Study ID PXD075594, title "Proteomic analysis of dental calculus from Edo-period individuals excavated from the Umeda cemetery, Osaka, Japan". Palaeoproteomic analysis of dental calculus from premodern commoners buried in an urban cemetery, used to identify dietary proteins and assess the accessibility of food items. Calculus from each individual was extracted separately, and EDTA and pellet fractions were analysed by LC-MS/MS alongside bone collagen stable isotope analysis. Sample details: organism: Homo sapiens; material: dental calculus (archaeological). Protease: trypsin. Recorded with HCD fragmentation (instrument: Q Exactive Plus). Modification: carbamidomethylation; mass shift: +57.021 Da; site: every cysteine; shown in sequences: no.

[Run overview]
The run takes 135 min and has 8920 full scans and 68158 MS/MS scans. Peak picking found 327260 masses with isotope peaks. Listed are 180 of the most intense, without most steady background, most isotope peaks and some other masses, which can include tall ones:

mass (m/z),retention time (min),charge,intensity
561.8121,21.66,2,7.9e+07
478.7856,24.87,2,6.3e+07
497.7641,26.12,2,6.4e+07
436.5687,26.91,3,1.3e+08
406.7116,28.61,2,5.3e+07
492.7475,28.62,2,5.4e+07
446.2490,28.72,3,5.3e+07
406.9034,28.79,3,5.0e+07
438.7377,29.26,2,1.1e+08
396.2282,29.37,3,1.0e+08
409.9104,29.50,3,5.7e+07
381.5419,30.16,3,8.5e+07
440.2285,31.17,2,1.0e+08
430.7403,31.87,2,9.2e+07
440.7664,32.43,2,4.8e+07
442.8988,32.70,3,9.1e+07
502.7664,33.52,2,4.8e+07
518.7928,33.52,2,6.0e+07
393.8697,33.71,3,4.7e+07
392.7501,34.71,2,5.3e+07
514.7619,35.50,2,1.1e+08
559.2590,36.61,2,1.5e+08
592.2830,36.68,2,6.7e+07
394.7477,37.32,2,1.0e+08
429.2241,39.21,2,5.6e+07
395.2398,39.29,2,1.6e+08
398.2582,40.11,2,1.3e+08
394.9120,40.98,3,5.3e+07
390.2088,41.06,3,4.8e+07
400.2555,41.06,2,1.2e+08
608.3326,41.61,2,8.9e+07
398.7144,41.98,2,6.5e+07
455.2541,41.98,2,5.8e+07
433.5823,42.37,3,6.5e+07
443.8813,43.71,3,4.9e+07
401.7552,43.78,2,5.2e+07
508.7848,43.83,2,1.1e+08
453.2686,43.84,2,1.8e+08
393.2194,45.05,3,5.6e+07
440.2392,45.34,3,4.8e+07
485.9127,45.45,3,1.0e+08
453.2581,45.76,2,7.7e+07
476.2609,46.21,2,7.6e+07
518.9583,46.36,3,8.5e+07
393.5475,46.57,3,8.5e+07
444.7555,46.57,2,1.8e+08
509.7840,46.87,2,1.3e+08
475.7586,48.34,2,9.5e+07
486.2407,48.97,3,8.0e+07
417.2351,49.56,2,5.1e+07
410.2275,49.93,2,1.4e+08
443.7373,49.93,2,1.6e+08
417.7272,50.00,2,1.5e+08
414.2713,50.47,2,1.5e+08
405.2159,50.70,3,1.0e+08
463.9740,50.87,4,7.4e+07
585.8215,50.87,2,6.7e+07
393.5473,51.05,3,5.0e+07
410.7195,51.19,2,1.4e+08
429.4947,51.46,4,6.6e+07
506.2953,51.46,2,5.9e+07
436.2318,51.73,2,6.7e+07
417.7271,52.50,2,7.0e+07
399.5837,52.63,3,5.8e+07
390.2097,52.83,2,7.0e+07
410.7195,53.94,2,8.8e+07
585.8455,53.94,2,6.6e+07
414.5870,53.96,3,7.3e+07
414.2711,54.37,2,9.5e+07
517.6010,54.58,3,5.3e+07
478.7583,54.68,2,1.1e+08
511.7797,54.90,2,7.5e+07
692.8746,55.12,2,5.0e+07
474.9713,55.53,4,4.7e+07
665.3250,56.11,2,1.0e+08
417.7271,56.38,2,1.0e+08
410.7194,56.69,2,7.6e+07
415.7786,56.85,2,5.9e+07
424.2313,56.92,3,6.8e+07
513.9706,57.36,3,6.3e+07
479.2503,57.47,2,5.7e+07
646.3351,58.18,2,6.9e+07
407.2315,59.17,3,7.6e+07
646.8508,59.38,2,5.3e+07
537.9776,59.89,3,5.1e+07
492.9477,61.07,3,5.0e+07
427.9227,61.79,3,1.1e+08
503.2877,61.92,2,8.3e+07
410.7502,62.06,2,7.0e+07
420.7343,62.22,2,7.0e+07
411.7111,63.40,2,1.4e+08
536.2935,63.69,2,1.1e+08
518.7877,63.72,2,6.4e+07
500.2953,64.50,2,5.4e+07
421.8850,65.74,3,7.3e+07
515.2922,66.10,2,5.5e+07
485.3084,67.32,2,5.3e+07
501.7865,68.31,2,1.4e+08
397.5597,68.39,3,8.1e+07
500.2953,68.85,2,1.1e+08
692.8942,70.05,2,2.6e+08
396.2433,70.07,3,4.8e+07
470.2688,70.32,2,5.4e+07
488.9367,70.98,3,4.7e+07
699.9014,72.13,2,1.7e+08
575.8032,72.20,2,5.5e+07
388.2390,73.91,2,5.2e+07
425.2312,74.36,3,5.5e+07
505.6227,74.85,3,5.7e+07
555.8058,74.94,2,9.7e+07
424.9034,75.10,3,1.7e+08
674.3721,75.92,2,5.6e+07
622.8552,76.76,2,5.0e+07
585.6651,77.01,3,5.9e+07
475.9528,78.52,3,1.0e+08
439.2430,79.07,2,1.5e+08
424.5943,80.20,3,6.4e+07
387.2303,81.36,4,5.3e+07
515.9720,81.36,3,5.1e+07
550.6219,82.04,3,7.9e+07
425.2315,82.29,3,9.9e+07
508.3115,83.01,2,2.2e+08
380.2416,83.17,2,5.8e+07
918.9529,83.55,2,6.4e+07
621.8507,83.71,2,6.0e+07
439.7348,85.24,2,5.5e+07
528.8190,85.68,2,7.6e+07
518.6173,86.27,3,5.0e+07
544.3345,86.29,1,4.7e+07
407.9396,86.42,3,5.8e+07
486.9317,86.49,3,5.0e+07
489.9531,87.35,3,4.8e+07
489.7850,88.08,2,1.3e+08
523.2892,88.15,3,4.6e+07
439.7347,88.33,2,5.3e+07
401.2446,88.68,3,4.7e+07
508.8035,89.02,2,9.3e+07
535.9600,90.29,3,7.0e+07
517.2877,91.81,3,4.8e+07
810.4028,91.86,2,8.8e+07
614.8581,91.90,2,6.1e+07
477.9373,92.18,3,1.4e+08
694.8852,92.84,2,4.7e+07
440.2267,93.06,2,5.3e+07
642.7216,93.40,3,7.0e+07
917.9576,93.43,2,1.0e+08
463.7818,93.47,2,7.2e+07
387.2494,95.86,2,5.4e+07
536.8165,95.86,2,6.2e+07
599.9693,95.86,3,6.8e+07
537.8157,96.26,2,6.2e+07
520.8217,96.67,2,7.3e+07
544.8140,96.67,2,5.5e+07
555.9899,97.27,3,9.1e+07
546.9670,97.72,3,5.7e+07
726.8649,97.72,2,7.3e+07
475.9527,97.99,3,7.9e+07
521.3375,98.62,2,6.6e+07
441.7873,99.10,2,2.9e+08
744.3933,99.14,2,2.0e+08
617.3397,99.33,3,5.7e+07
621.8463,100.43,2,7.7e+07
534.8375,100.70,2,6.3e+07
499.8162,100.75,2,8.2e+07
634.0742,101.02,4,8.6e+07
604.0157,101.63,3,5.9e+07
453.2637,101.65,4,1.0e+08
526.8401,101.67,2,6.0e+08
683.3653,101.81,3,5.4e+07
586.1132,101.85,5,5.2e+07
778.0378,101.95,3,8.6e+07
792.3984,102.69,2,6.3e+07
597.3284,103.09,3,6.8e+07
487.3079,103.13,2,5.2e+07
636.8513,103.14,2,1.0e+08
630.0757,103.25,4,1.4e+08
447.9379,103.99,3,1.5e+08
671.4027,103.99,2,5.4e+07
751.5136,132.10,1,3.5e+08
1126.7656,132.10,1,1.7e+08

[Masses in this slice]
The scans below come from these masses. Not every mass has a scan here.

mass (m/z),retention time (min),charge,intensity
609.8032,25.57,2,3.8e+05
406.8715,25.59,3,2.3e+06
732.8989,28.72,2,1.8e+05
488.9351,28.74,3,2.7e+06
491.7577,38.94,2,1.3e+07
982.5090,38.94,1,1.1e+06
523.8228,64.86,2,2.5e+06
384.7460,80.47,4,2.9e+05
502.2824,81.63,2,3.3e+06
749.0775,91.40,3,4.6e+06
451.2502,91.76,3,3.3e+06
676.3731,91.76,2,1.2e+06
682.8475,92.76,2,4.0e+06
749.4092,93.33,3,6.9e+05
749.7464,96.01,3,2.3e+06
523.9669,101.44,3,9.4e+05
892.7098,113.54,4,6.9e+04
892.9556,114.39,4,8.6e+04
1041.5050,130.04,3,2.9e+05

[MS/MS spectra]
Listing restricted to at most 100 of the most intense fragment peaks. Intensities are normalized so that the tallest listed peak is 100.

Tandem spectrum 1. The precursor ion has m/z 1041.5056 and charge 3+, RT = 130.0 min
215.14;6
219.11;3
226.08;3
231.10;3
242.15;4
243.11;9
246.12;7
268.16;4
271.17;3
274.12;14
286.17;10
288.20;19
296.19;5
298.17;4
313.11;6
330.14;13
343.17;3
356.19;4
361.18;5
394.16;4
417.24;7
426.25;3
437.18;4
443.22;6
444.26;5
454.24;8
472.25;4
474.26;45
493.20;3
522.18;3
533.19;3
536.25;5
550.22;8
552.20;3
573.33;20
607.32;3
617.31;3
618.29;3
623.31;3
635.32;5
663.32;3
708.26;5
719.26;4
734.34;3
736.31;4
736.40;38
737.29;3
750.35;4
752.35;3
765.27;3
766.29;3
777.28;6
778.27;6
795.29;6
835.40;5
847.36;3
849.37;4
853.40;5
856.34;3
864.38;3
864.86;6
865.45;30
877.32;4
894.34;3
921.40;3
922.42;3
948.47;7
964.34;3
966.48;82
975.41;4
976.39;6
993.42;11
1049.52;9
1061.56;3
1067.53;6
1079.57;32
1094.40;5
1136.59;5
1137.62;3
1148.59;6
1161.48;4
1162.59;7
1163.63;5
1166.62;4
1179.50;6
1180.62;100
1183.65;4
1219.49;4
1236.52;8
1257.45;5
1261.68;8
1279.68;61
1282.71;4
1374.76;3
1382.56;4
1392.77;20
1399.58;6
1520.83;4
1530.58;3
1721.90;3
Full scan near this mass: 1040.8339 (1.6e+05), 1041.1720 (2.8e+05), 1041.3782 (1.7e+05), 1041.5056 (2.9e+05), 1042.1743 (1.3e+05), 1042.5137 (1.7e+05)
Call: VVSWYDNEWGYSNQLVTLTEYVGERL as its M+2 isotope - 99%
Fragment assignments:
* 288.20 = y2+
* 417.24 = y3+
* 474.26 = y4+
* 573.33 = y5+
* 736.40 = y6+
* 865.45 = y7+
* 966.48 = y8+
* 1079.57 = y9+
* 1180.62 = y10+
* 1279.68 = y11+
* 1392.77 = y12+
* 1520.83 = y13+
* 1721.90 = y15+
* 286.17 = b3+
* 472.25 = b4+
* 635.32 = b5+
* 864.38 = b7+
* 993.42 = b8+
* 1179.50 = b9+
* 1236.52 = b10+
* 1399.58 = b11+
* 271.17 = y2-NH3+
* 948.47 = y8-H2O+
* 1061.56 = y9-H2O+
* 1261.68 = y11-H2O+
* 1374.76 = y12-H2O+
* 268.16 = b3-H2O+
* 454.24 = b4-H2O+
* 617.31 = b5-H2O+
* 847.36 = b7-NH3+
* 975.41 = b8-H2O+
* 976.39 = b8-NH3+
* 1219.49 = b10-NH3+
* 1382.56 = b11-NH3+
* 444.26 = a4+
* 607.32 = a5+
* 215.14 = internal TL
* 231.10 = internal TE
* 242.15 = internal QL
* 243.11 = internal NQ
* 246.12 = internal SW-CO
* 274.12 = internal SW
* 330.14 = internal SNQ
* 356.19 = internal NQL
* 394.16 = internal TEY
* 437.18 = internal SWY
* 443.22 = internal SNQL
* 493.20 = internal YSNQ
* 522.18 = internal YDNE
* 536.25 = internal VSWY
* 552.20 = internal SWYD

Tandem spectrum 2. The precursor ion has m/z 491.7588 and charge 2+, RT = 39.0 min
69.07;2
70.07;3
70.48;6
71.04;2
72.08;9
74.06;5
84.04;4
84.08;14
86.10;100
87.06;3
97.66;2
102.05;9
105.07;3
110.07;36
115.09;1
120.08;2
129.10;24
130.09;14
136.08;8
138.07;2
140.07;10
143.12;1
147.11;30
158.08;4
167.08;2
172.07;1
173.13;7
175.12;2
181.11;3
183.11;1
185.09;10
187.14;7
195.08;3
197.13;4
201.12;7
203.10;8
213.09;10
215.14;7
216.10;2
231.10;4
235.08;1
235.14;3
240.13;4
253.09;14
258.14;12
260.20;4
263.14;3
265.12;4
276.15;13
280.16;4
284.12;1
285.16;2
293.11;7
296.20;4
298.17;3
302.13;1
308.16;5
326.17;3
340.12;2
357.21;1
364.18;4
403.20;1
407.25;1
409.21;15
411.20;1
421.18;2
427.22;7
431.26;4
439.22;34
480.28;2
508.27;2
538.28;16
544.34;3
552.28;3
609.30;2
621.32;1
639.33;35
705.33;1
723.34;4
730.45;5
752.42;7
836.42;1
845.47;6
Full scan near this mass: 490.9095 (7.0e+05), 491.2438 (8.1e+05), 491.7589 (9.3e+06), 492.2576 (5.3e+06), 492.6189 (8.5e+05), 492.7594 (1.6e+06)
Call: ETITVYEK - 98%
Fragment assignments:
* 147.11 = y1+
* 276.15 = y2+
* 439.22 = y3+
* 538.28 = y4+
* 639.33 = y5+
* 752.42 = y6+
* 231.10 = b2+
* 129.10 = y1-H2O+
* 130.09 = y1-NH3+
* 258.14 = y2-H2O+
* 621.32 = y5-H2O+
* 213.09 = b2-H2O+
* 326.17 = b3-H2O+
* 427.22 = b4-H2O+
* 102.05 = a1+
* 203.10 = a2+
* 173.13 = internal TV-CO
* 183.11 = internal TV-H2O
* 187.14 = internal TI-CO
* 197.13 = internal TI-H2O
* 201.12 = internal TV
* 215.14 = internal TI
* 235.14 = internal VY-CO
* 263.14 = internal VY
* 265.12 = internal YE-CO
* 293.11 = internal YE
* 364.18 = internal TVY
* 72.08 = imm. V
* 74.06 = imm. T
* 84.04 = imm. E-H2O
* 84.08 = imm. K-NH3
* 86.10 = imm. L/I
* 136.08 = imm. Y
Apparently also in the isolation window: HDSVLGNLK/2 at m/z 491.77, with b2+ 253.09, y2+ 260.20, b3+ 340.12, y4+ 431.26, y5+ 544.34, b5+ 552.28, b6+ 609.30, b7+ 723.34, y7+ 730.45, b8+ 836.42, y8+ 845.47

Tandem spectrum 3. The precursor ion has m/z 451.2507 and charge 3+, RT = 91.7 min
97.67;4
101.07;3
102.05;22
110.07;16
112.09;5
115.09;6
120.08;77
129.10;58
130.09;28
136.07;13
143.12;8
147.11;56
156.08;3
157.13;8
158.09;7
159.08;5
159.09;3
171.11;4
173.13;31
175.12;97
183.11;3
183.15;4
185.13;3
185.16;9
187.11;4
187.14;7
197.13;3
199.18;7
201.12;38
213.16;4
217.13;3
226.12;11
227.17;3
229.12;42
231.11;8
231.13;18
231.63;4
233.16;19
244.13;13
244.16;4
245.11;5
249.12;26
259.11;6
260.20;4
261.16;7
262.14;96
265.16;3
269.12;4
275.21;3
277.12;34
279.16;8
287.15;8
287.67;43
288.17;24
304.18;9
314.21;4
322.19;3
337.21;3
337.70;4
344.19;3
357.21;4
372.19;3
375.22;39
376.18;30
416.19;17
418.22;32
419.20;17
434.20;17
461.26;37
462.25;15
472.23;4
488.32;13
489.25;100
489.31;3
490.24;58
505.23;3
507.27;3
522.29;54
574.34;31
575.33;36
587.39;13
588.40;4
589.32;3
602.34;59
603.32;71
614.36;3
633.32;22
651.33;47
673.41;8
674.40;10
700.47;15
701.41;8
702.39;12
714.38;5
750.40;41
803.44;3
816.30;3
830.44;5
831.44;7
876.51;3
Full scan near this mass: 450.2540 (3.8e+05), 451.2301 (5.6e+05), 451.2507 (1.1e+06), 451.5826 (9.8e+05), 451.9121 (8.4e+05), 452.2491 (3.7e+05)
Call: FRNAIVEFIDK - 99%
Fragment assignments:
* 147.11 = y1+
* 262.14 = y2+
* 375.22 = y3+
* 522.29 = y4+
* 651.33 = y5+
* 750.40 = y6+
* 304.18 = b2+
* 418.22 = b3+
* 489.25 = b4+
* 602.34 = b5+
* 701.41 = b6+
* 830.44 = b7+
* 129.10 = y1-H2O+
* 130.09 = y1-NH3+
* 244.13 = y2-H2O+
* 245.11 = y2-NH3+
* 357.21 = y3-H2O+
* 633.32 = y5-H2O+
* 287.15 = b2-NH3+
* 472.23 = b4-NH3+
* 461.26 = a4+
* 574.34 = a5+
* 673.41 = a6+
* 157.13 = internal AI-CO
* 185.13 = internal AI
* 185.16 = internal IV-CO
* 201.12 = internal VE-CO
* 213.16 = internal IV
* 229.12 = internal VE
* 233.16 = internal FI-CO
* 249.12 = internal EF-CO
* 259.11 = internal EF-H2O
* 261.16 = internal FI
* 277.12 = internal EF
* 376.18 = internal VEF
* 505.23 = internal EFID
* 102.05 = imm. E
* 112.09 = imm. R-NH3
* 120.08 = imm. F

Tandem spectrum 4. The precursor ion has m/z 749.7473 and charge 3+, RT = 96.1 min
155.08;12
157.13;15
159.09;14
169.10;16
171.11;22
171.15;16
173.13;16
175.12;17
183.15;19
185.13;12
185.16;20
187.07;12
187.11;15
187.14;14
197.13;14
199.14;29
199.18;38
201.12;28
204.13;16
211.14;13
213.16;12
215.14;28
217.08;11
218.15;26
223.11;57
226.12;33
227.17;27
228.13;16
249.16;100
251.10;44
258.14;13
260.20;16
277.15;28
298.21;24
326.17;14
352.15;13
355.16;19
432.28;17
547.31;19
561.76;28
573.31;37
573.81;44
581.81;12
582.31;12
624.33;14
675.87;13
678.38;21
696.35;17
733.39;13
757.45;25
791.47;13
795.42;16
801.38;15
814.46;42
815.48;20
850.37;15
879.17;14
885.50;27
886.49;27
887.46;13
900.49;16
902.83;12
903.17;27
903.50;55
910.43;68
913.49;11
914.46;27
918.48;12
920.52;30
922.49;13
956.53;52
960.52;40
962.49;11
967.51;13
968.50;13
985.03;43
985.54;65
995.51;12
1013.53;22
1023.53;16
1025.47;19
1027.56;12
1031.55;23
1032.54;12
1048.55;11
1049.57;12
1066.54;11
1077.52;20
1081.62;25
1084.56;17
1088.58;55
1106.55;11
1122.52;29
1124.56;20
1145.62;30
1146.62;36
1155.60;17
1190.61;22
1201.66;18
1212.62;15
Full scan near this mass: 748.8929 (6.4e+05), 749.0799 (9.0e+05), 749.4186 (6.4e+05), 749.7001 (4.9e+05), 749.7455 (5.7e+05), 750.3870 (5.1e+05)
Call: YLGSEGIRSNLVAAGPIDTIAK as its M+2 isotope - 90%
Fragment assignments:
* 218.15 = y2+
* 432.28 = y4+
* 547.31 = y5+
* 757.45 = y7+
* 814.46 = y8+
* 885.50 = y9+
* 956.53 = y10+
* 985.03 = y20++
* 277.15 = b2+
* 1077.52 = b10+
* 1190.61 = b11+
* 201.12 = y2-NH3+
* 249.16 = a2+
* 985.54 = y20++ 13C

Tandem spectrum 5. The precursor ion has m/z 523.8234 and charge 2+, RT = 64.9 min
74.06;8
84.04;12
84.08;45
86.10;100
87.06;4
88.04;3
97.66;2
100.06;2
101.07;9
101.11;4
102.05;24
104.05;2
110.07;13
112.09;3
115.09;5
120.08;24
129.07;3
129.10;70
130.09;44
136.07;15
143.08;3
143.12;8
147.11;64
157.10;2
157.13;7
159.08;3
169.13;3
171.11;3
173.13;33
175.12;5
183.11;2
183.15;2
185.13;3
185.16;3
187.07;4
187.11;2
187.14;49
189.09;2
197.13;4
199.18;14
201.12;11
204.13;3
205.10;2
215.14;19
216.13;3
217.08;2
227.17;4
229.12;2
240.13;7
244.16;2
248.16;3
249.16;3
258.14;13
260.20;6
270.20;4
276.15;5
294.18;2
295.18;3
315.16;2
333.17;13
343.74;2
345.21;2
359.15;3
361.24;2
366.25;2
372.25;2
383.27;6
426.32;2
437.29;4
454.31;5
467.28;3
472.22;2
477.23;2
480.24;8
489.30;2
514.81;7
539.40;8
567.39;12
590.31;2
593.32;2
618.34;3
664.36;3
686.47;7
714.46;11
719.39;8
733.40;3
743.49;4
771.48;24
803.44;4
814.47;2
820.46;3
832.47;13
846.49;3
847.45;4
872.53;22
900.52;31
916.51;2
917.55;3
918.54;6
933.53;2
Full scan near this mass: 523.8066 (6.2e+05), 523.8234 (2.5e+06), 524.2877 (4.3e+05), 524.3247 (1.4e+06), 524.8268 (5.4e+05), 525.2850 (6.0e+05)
Call: LLRAIFGEK - 99%
Fragment assignments:
* 147.11 = y1+
* 276.15 = y2+
* 333.17 = y3+
* 480.24 = y4+
* 593.32 = y5+
* 664.36 = y6+
* 820.46 = y7+
* 467.28 = y8++
* 227.17 = b2+
* 383.27 = b3+
* 454.31 = b4+
* 567.39 = b5+
* 714.46 = b6+
* 771.48 = b7+
* 900.52 = b8+
* 129.10 = y1-H2O+
* 130.09 = y1-NH3+
* 258.14 = y2-H2O+
* 315.16 = y3-H2O+
* 803.44 = y7-NH3+
* 916.51 = y8-NH3+
* 366.25 = b3-NH3+
* 437.29 = b4-NH3+
* 199.18 = a2+
* 426.32 = a4+
* 539.40 = a5+
* 686.47 = a6+
* 872.53 = a8+
* 514.81 = precursor-H2O++
* 157.13 = internal AI-CO
* 159.08 = internal GE-CO
* 185.13 = internal AI
* 187.07 = internal GE
* 205.10 = internal FG
* 84.04 = imm. E-H2O
* 84.08 = imm. K-NH3
* 86.10 = imm. L/I
* 101.11 = imm. K
* 102.05 = imm. E
* 112.09 = imm. R-NH3
* 120.08 = imm. F

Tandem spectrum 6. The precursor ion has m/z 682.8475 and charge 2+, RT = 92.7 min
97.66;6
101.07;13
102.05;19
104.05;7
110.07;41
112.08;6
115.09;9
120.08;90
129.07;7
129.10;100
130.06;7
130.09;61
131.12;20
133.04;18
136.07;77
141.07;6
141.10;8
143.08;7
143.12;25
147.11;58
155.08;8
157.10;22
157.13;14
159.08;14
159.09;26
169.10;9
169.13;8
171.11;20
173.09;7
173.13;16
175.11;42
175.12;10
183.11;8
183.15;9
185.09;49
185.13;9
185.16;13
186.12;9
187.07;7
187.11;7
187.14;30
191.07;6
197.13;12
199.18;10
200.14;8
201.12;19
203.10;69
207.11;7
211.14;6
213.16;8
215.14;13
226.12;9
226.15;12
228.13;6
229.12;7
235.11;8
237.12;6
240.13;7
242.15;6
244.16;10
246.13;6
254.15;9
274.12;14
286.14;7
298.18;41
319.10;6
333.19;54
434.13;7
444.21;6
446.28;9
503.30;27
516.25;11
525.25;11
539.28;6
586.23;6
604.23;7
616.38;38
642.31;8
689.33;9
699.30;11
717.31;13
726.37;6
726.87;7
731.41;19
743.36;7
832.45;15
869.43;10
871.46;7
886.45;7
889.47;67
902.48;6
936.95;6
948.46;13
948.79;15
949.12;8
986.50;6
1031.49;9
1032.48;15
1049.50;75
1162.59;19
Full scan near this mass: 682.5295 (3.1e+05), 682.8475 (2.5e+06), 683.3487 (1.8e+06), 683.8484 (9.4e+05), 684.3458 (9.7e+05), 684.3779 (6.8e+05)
Call: TTICGTDLGIWK - 99%
Fragment assignments:
* 147.11 = y1+
* 333.19 = y2+
* 446.28 = y3+
* 503.30 = y4+
* 616.38 = y5+
* 731.41 = y6+
* 832.45 = y7+
* 889.47 = y8+
* 1049.50 = y9+
* 525.25 = y9++
* 1162.59 = y10+
* 203.10 = b2+
* 129.10 = y1-H2O+
* 130.09 = y1-NH3+
* 871.46 = y8-H2O+
* 1031.49 = y9-H2O+
* 1032.48 = y9-NH3+
* 516.25 = y9-H2O++
* 185.09 = b2-H2O+
* 298.18 = b3-H2O+
* 175.11 = a2+
* 141.07 = internal GT-H2O
* 143.12 = internal LG-CO
* 159.08 = internal GT
* 171.11 = internal LG
* 187.14 = internal TI-CO
* 197.13 = internal TI-H2O
* 201.12 = internal DL-CO
* 215.14 = internal TI
* 229.12 = internal DL
* 246.13 = internal IC-CO
* 274.12 = internal IC
* 286.14 = internal DLG
* 319.10 = internal CGT
* 434.13 = internal CGTD
* 133.04 = imm. C(cam)
* 159.09 = imm. W

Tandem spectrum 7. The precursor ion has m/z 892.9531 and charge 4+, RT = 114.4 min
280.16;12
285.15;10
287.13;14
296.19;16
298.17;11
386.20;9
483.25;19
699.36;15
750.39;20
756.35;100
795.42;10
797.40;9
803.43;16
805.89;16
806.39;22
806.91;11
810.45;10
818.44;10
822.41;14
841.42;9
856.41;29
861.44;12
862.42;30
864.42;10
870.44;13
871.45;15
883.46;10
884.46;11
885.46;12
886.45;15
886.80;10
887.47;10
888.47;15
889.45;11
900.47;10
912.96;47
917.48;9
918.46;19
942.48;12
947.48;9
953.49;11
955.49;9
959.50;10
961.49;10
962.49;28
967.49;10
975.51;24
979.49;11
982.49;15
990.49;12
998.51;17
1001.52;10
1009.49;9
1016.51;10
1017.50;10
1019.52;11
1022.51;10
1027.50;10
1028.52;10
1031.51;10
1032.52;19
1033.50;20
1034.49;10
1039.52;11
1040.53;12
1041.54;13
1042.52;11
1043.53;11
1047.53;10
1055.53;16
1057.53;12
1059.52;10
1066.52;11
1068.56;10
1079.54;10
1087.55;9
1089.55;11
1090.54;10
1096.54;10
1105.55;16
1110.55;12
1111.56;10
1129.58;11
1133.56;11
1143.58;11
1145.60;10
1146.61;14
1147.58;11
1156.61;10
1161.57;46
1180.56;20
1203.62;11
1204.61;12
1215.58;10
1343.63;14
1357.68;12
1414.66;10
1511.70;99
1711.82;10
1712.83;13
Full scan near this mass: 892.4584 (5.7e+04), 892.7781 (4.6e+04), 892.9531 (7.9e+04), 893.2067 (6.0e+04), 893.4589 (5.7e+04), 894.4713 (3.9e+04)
Call: LKADAEAYLGEPVTNAVITVPAYFN(+0.98)DAERQATK as its M+2 isotope - 90%
Fragment assignments:
* 803.43 = y7+
* 918.46 = y8+
* 1033.50 = y9+
* 1180.56 = y10+
* 1343.63 = y11+
* 1414.66 = y12+
* 1511.70 = y13+
* 756.35 = y13++
* 805.89 = y14++
* 1711.82 = y15+
* 856.41 = y15++
* 912.96 = y16++
* 962.49 = y17++
* 1105.55 = y20++
* 1203.62 = y22++
* 699.36 = b7+
* 862.42 = b8+
* 975.51 = b9+
* 1032.52 = b10+
* 1161.57 = b11+
* 1357.68 = b13+
* 822.41 = b16++
* 900.47 = y8-H2O+
* 953.49 = y17-H2O++
* 1096.54 = y20-H2O++
* 296.19 = b3-NH3+
* 1143.58 = b11-H2O+
* 1068.56 = b21-NH3++
* 280.16 = internal PVT-H2O
* 285.15 = internal NAV
* 287.13 = internal TNA
* 298.17 = internal PVT
* 386.20 = internal KADA
* 483.25 = internal PVTNA
* 806.39 = y14++ 13C
* 1712.83 = y15+ 13C

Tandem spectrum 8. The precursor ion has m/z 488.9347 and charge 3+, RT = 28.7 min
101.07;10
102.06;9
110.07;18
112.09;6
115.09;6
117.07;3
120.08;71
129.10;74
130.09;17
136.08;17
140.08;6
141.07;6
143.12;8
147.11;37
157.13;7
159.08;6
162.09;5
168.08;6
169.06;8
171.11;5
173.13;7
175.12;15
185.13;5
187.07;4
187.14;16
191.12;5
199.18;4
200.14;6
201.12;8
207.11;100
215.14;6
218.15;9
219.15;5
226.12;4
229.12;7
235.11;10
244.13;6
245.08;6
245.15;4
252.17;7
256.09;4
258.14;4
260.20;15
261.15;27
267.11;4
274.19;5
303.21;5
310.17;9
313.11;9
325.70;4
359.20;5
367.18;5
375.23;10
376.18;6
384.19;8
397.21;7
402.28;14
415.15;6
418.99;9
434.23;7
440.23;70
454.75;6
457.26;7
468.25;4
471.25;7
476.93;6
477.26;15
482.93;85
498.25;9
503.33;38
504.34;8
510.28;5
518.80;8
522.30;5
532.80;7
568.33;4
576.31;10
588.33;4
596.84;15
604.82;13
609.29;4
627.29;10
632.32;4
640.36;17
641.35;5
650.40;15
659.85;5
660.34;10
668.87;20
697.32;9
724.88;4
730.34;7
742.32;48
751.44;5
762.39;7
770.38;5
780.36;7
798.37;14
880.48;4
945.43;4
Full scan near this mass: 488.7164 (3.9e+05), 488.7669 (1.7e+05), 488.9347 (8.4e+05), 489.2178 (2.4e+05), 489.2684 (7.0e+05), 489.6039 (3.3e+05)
Call: QGSGVRETFTVRK - 99%
Fragment assignments:
* 147.11 = y1+
* 303.21 = y2+
* 402.28 = y3+
* 503.33 = y4+
* 252.17 = y4++
* 650.40 = y5+
* 325.70 = y5++
* 751.44 = y6+
* 880.48 = y7+
* 518.80 = y8++
* 568.33 = y9++
* 596.84 = y10++
* 640.36 = y11++
* 668.87 = y12++
* 659.85 = b12++
* 129.10 = y1-H2O+
* 130.09 = y1-NH3+
* 510.28 = y8-NH3++
* 588.33 = y10-NH3++
* 168.08 = b2-H2O+
* 169.06 = b2-NH3+
* 256.09 = b3-NH3+
* 313.11 = b4-NH3+
* 697.32 = b7-NH3+
* 798.37 = b8-NH3+
* 945.43 = b9-NH3+
* 101.07 = a1+
* 482.93 = precursor-H2O+++
* 226.12 = internal SGV-H2O
* 244.13 = internal SGV
* 102.06 = imm. E
* 112.09 = imm. R-NH3
* 120.08 = imm. F

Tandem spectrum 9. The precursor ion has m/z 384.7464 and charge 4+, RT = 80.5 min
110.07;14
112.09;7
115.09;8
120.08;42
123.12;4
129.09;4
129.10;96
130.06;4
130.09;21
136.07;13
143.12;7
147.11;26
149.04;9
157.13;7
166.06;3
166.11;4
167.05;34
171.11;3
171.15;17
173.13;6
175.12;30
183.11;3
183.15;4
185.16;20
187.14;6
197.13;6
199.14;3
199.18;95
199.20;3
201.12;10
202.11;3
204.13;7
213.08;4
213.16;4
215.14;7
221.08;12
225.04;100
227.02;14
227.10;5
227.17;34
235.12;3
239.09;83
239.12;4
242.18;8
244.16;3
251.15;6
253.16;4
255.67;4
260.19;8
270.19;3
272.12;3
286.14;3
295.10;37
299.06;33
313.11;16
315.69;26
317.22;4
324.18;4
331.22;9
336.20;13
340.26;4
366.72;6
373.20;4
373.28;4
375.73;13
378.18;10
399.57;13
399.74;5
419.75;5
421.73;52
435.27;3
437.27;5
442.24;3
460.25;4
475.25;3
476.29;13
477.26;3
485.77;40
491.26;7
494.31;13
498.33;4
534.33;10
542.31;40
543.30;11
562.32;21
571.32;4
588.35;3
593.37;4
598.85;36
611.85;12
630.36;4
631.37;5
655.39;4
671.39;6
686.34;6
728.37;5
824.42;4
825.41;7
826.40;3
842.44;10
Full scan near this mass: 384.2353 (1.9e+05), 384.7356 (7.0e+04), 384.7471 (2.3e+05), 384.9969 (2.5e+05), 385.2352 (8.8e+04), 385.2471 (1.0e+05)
Call: ILILIKPDAVERR - 99%
Fragment assignments:
* 175.12 = y1+
* 331.22 = y2+
* 166.11 = y2++
* 630.36 = y5+
* 315.69 = y5++
* 373.20 = y6++
* 842.44 = y7+
* 421.73 = y7++
* 485.77 = y8++
* 324.18 = y8+++
* 542.31 = y9++
* 598.85 = y10++
* 399.57 = y10+++
* 655.39 = y11++
* 437.27 = y11+++
* 227.17 = b2+
* 340.26 = b3+
* 728.37 = y6-NH3+
* 824.42 = y7-H2O+
* 825.41 = y7-NH3+
* 477.26 = y8-NH3++
* 199.18 = a2+
* 286.14 = internal DAV
* 112.09 = imm. R-NH3

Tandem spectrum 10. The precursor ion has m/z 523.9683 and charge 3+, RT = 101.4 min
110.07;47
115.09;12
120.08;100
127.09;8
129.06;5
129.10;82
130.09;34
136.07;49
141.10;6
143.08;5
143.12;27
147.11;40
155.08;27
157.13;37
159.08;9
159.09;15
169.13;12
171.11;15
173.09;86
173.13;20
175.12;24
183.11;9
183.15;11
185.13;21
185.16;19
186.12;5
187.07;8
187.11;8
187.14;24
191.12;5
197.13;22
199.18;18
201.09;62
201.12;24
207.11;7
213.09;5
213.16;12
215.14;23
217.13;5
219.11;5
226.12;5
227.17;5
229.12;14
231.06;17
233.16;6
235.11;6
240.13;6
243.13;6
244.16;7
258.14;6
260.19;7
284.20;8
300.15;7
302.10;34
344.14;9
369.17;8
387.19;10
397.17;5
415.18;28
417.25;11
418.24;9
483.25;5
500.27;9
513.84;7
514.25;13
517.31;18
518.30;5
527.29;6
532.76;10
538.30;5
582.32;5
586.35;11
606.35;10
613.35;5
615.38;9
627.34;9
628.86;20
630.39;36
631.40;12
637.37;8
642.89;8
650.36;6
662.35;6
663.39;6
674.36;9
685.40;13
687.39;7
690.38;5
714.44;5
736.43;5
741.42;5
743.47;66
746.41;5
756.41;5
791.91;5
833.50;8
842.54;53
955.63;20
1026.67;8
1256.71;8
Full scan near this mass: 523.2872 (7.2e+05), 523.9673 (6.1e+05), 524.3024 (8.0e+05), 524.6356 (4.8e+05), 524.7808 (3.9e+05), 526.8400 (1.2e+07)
Call: AELDDALVLLVRN(+0.98)K - 99%
Fragment assignments:
* 147.11 = y1+
* 418.24 = y3+
* 517.31 = y4+
* 630.39 = y5+
* 743.47 = y6+
* 842.54 = y7+
* 955.63 = y8+
* 1026.67 = y9+
* 513.84 = y9++
* 1256.71 = y11+
* 628.86 = y11++
* 685.40 = y12++
* 201.09 = b2+
* 129.10 = y1-H2O+
* 130.09 = y1-NH3+
* 741.42 = y13-NH3++
* 173.09 = a2+
* 284.20 = internal ALV
* 300.15 = internal DAL
* 302.10 = internal DDA
* 344.14 = internal LDD
* 415.18 = internal LDDA

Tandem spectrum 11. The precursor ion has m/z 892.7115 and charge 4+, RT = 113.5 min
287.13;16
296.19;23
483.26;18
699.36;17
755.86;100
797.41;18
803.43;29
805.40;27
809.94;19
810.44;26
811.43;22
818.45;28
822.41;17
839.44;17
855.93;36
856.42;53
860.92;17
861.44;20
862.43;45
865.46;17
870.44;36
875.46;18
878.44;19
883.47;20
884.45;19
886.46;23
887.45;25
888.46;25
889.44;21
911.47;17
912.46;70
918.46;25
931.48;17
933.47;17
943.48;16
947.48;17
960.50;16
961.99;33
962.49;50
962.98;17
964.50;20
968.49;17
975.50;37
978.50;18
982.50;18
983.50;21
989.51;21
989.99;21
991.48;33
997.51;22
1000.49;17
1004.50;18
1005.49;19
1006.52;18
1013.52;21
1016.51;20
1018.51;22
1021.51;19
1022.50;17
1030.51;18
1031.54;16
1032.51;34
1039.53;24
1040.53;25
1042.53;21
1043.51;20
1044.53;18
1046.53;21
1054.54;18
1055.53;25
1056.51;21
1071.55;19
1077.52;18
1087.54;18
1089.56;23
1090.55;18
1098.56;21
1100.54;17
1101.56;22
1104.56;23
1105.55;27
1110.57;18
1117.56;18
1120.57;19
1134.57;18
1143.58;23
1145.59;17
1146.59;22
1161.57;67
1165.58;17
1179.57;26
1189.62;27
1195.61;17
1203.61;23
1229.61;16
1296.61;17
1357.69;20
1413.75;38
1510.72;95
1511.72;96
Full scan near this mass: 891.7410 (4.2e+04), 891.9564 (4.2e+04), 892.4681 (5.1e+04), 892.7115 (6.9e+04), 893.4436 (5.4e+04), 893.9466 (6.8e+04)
Call: LKADAEAYLGEPVTNAVITVPAYFNDAERQATK as its M+2 isotope - 95%
Fragment assignments:
* 803.43 = y7+
* 918.46 = y8+
* 1032.51 = y9+
* 1179.57 = y10+
* 1510.72 = y13+
* 755.86 = y13++
* 805.40 = y14++
* 855.93 = y15++
* 912.46 = y16++
* 961.99 = y17++
* 997.51 = y18++
* 1054.54 = y19++
* 699.36 = b7+
* 862.43 = b8+
* 975.50 = b9+
* 1161.57 = b11+
* 1357.69 = b13+
* 822.41 = b16++
* 1040.53 = b29+++
* 1145.59 = y21-H2O++
* 296.19 = b3-NH3+
* 1143.58 = b11-H2O+
* 287.13 = internal TNA
* 483.26 = internal PVTNA
* 962.49 = y17++ 13C
* 1511.72 = y13+ 13C

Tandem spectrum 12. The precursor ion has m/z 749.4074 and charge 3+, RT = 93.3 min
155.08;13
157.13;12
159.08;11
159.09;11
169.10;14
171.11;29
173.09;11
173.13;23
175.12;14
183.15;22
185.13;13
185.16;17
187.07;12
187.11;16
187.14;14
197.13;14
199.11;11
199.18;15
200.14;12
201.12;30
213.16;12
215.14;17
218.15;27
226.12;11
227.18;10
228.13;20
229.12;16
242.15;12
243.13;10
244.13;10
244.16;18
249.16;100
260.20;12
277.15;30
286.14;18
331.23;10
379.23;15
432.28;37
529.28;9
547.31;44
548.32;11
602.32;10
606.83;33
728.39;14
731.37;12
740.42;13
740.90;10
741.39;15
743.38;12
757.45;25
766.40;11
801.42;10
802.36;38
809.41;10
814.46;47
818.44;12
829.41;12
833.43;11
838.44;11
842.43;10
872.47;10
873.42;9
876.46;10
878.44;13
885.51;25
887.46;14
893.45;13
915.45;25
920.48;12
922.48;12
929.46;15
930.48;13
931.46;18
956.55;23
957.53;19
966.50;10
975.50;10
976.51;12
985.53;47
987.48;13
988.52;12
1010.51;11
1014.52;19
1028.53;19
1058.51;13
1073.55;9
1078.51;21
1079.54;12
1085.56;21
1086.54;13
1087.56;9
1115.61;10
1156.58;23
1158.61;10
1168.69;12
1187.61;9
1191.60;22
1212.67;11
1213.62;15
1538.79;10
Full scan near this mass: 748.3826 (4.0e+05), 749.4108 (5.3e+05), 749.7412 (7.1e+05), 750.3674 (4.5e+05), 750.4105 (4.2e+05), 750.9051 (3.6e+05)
Call: YLGSEGIRSN(+0.98)LVAAGPIDTIAK - 95%
Fragment assignments:
* 218.15 = y2+
* 331.23 = y3+
* 432.28 = y4+
* 547.31 = y5+
* 757.45 = y7+
* 379.23 = y7++
* 814.46 = y8+
* 885.51 = y9+
* 956.55 = y10+
* 1168.69 = y12+
* 985.53 = y20++
* 277.15 = b2+
* 876.46 = b8+
* 1078.51 = b10+
* 1191.60 = b11+
* 200.14 = y2-H2O+
* 201.12 = y2-NH3+
* 740.42 = y7-NH3+
* 976.51 = y20-H2O++
* 249.16 = a2+
* 226.12 = internal AGP
* 242.15 = internal VAA

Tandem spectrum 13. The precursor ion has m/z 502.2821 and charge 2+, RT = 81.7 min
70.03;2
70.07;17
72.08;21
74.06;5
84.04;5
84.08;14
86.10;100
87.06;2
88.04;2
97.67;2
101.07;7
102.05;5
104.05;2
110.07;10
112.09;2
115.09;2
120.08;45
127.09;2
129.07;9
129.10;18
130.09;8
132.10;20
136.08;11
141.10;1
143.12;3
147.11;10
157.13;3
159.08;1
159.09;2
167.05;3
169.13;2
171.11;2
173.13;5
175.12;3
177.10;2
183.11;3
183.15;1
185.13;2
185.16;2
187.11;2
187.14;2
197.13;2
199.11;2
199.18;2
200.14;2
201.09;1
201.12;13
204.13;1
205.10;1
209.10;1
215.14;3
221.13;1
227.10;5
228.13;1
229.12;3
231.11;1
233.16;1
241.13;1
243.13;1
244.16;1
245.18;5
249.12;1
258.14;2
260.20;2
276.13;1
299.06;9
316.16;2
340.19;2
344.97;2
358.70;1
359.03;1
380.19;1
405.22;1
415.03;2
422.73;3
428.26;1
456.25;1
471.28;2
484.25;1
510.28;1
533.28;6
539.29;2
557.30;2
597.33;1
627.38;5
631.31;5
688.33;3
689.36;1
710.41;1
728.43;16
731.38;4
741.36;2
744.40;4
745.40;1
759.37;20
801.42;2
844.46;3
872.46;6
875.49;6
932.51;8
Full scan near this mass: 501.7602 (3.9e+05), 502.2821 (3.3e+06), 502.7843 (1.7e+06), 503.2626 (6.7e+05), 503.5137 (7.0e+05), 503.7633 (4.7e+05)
Call: AGFTRPELL - 99%
Fragment assignments:
* 132.10 = y1+
* 245.18 = y2+
* 471.28 = y4+
* 627.38 = y5+
* 728.43 = y6+
* 875.49 = y7+
* 932.51 = y8+
* 129.07 = b2+
* 533.28 = b5+
* 759.37 = b7+
* 380.19 = b7++
* 872.46 = b8+
* 710.41 = y6-H2O+
* 741.36 = b7-H2O+
* 101.07 = a2+
* 731.38 = a7+
* 844.46 = a8+
* 177.10 = internal GF-CO
* 199.11 = internal PE-CO
* 205.10 = internal GF
* 215.14 = internal EL-CO
* 221.13 = internal FT-CO
* 227.10 = internal PE
* 231.11 = internal FT-H2O
* 243.13 = internal EL
* 249.12 = internal FT
* 340.19 = internal PEL
* 405.22 = internal FTR
* 484.25 = internal TRPE
* 70.07 = imm. P
* 74.06 = imm. T
* 84.04 = imm. E-H2O
* 86.10 = imm. L/I
* 102.05 = imm. E
* 112.09 = imm. R-NH3
* 120.08 = imm. F

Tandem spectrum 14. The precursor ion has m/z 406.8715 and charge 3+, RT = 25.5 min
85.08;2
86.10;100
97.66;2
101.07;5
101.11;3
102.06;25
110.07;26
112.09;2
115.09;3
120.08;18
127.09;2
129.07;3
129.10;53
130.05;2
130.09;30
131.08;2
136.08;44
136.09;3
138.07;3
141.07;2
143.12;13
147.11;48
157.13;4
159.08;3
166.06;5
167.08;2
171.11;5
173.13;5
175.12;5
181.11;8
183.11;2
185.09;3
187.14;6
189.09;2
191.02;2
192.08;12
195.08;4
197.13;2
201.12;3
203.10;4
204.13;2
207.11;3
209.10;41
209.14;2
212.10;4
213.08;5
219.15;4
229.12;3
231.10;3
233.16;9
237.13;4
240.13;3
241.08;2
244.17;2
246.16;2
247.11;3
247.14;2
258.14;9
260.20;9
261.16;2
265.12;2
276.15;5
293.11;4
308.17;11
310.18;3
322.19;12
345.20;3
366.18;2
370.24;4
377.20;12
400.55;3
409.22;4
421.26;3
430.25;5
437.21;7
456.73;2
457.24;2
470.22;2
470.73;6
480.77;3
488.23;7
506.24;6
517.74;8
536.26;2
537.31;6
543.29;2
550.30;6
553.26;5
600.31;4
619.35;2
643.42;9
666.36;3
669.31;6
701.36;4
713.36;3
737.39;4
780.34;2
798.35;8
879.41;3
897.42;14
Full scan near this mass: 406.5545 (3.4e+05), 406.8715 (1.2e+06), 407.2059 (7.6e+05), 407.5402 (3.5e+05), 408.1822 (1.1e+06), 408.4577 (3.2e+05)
Call: IAHVEYETEK - 99%
Fragment assignments:
* 147.11 = y1+
* 276.15 = y2+
* 377.20 = y3+
* 506.24 = y4+
* 669.31 = y5+
* 798.35 = y6+
* 897.42 = y7+
* 517.74 = y8++
* 553.26 = y9++
* 322.19 = b3+
* 421.26 = b4+
* 550.30 = b5+
* 713.36 = b6+
* 129.10 = y1-H2O+
* 130.09 = y1-NH3+
* 258.14 = y2-H2O+
* 488.23 = y4-H2O+
* 780.34 = y6-H2O+
* 879.41 = y7-H2O+
* 157.13 = a2+
* 181.11 = internal AH-CO
* 201.12 = internal VE-CO
* 203.10 = internal ET-CO
* 209.10 = internal AH
* 209.14 = internal HV-CO
* 213.08 = internal ET-H2O
* 229.12 = internal VE
* 231.10 = internal ET
* 237.13 = internal HV
* 265.12 = internal EY-CO
* 293.11 = internal EY
* 308.17 = internal AHV
* 366.18 = internal HVE
* 437.21 = internal AHVE
* 86.10 = imm. L/I
* 101.11 = imm. K
* 102.06 = imm. E
* 110.07 = imm. H
* 136.08 = imm. Y

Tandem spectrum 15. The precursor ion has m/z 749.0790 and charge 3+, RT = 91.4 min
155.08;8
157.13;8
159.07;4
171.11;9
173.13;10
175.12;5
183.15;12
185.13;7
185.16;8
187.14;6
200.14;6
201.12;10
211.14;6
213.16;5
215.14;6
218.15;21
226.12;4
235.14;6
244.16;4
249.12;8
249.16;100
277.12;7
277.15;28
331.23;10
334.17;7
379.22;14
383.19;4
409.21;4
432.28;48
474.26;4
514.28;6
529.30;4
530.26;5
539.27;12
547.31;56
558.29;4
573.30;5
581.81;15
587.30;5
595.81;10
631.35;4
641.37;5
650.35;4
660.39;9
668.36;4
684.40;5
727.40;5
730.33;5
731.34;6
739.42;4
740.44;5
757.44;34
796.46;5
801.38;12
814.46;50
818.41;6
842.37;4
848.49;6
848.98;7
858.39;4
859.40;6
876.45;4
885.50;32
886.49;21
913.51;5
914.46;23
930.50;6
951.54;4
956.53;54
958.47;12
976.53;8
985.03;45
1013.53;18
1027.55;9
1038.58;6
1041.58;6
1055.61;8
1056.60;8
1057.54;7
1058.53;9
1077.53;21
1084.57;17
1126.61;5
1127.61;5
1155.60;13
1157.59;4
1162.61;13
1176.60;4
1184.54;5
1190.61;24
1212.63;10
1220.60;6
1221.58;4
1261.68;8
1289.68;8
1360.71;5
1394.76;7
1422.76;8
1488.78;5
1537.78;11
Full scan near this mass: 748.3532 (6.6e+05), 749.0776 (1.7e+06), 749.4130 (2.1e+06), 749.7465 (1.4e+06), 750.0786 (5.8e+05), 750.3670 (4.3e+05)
Against scan 12, the neutral mass is about 0.99 Da lighter. Recurring here: scan 12's y3+, y4+, y5+, y7+, y7++, y8+, y9+ and y10+. Moved by the same mass, divided by the ion's charge: scan 12's b10+ to 1077.53, b11+ to 1190.61, y20++ to 985.03.
Call: YLGSEGIRSNLVAAGPIDTIAK - 99%
Fragment assignments:
* 218.15 = y2+
* 331.23 = y3+
* 432.28 = y4+
* 547.31 = y5+
* 660.39 = y6+
* 757.44 = y7+
* 379.22 = y7++
* 814.46 = y8+
* 885.50 = y9+
* 956.53 = y10+
* 1055.61 = y11+
* 848.49 = y17++
* 985.03 = y20++
* 1041.58 = y21++
* 277.15 = b2+
* 334.17 = b3+
* 876.45 = b8+
* 1077.53 = b10+
* 539.27 = b10++
* 1190.61 = b11+
* 595.81 = b11++
* 1289.68 = b12+
* 1360.71 = b13+
* 1488.78 = b15+
* 200.14 = y2-H2O+
* 201.12 = y2-NH3+
* 529.30 = y5-H2O+
* 1038.58 = y11-NH3+
* 976.53 = y20-NH3++
* 530.26 = b10-H2O++
* 587.30 = b11-NH3++
* 249.16 = a2+
* 1162.61 = a11+
* 1261.68 = a12+
* 155.08 = internal GP
* 157.13 = internal IA-CO
* 171.11 = internal LG
* 183.15 = internal PI-CO
* 185.13 = internal IA
* 185.16 = internal LV-CO
* 187.14 = internal TI-CO
* 211.14 = internal PI
* 213.16 = internal LV
* 215.14 = internal TI
* 226.12 = internal AGP
* 383.19 = internal GPID

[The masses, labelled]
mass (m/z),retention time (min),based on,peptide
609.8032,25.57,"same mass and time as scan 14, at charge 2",IAHVEYETEK
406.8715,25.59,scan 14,IAHVEYETEK
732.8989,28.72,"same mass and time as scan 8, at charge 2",QGSGVRETFTVRK
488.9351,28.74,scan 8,QGSGVRETFTVRK
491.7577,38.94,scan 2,ETITVYEK
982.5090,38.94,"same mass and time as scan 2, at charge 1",ETITVYEK
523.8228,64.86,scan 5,LLRAIFGEK
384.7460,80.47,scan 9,ILILIKPDAVERR
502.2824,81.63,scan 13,AGFTRPELL
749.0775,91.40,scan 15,YLGSEGIRSNLVAAGPIDTIAK
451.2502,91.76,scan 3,FRNAIVEFIDK
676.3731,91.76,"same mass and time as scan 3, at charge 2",FRNAIVEFIDK
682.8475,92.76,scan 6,TTICGTDLGIWK
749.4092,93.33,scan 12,YLGSEGIRSN(+0.98)LVAAGPIDTIAK
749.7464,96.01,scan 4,YLGSEGIRSNLVAAGPIDTIAK as its M+2 isotope
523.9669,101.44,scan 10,AELDDALVLLVRN(+0.98)K
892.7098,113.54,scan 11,LKADAEAYLGEPVTNAVITVPAYFNDAERQATK as its M+2 isotope
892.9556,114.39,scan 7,LKADAEAYLGEPVTNAVITVPAYFN(+0.98)DAERQATK as its M+2 isotope
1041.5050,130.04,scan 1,VVSWYDNEWGYSNQLVTLTEYVGERL as its M+2 isotope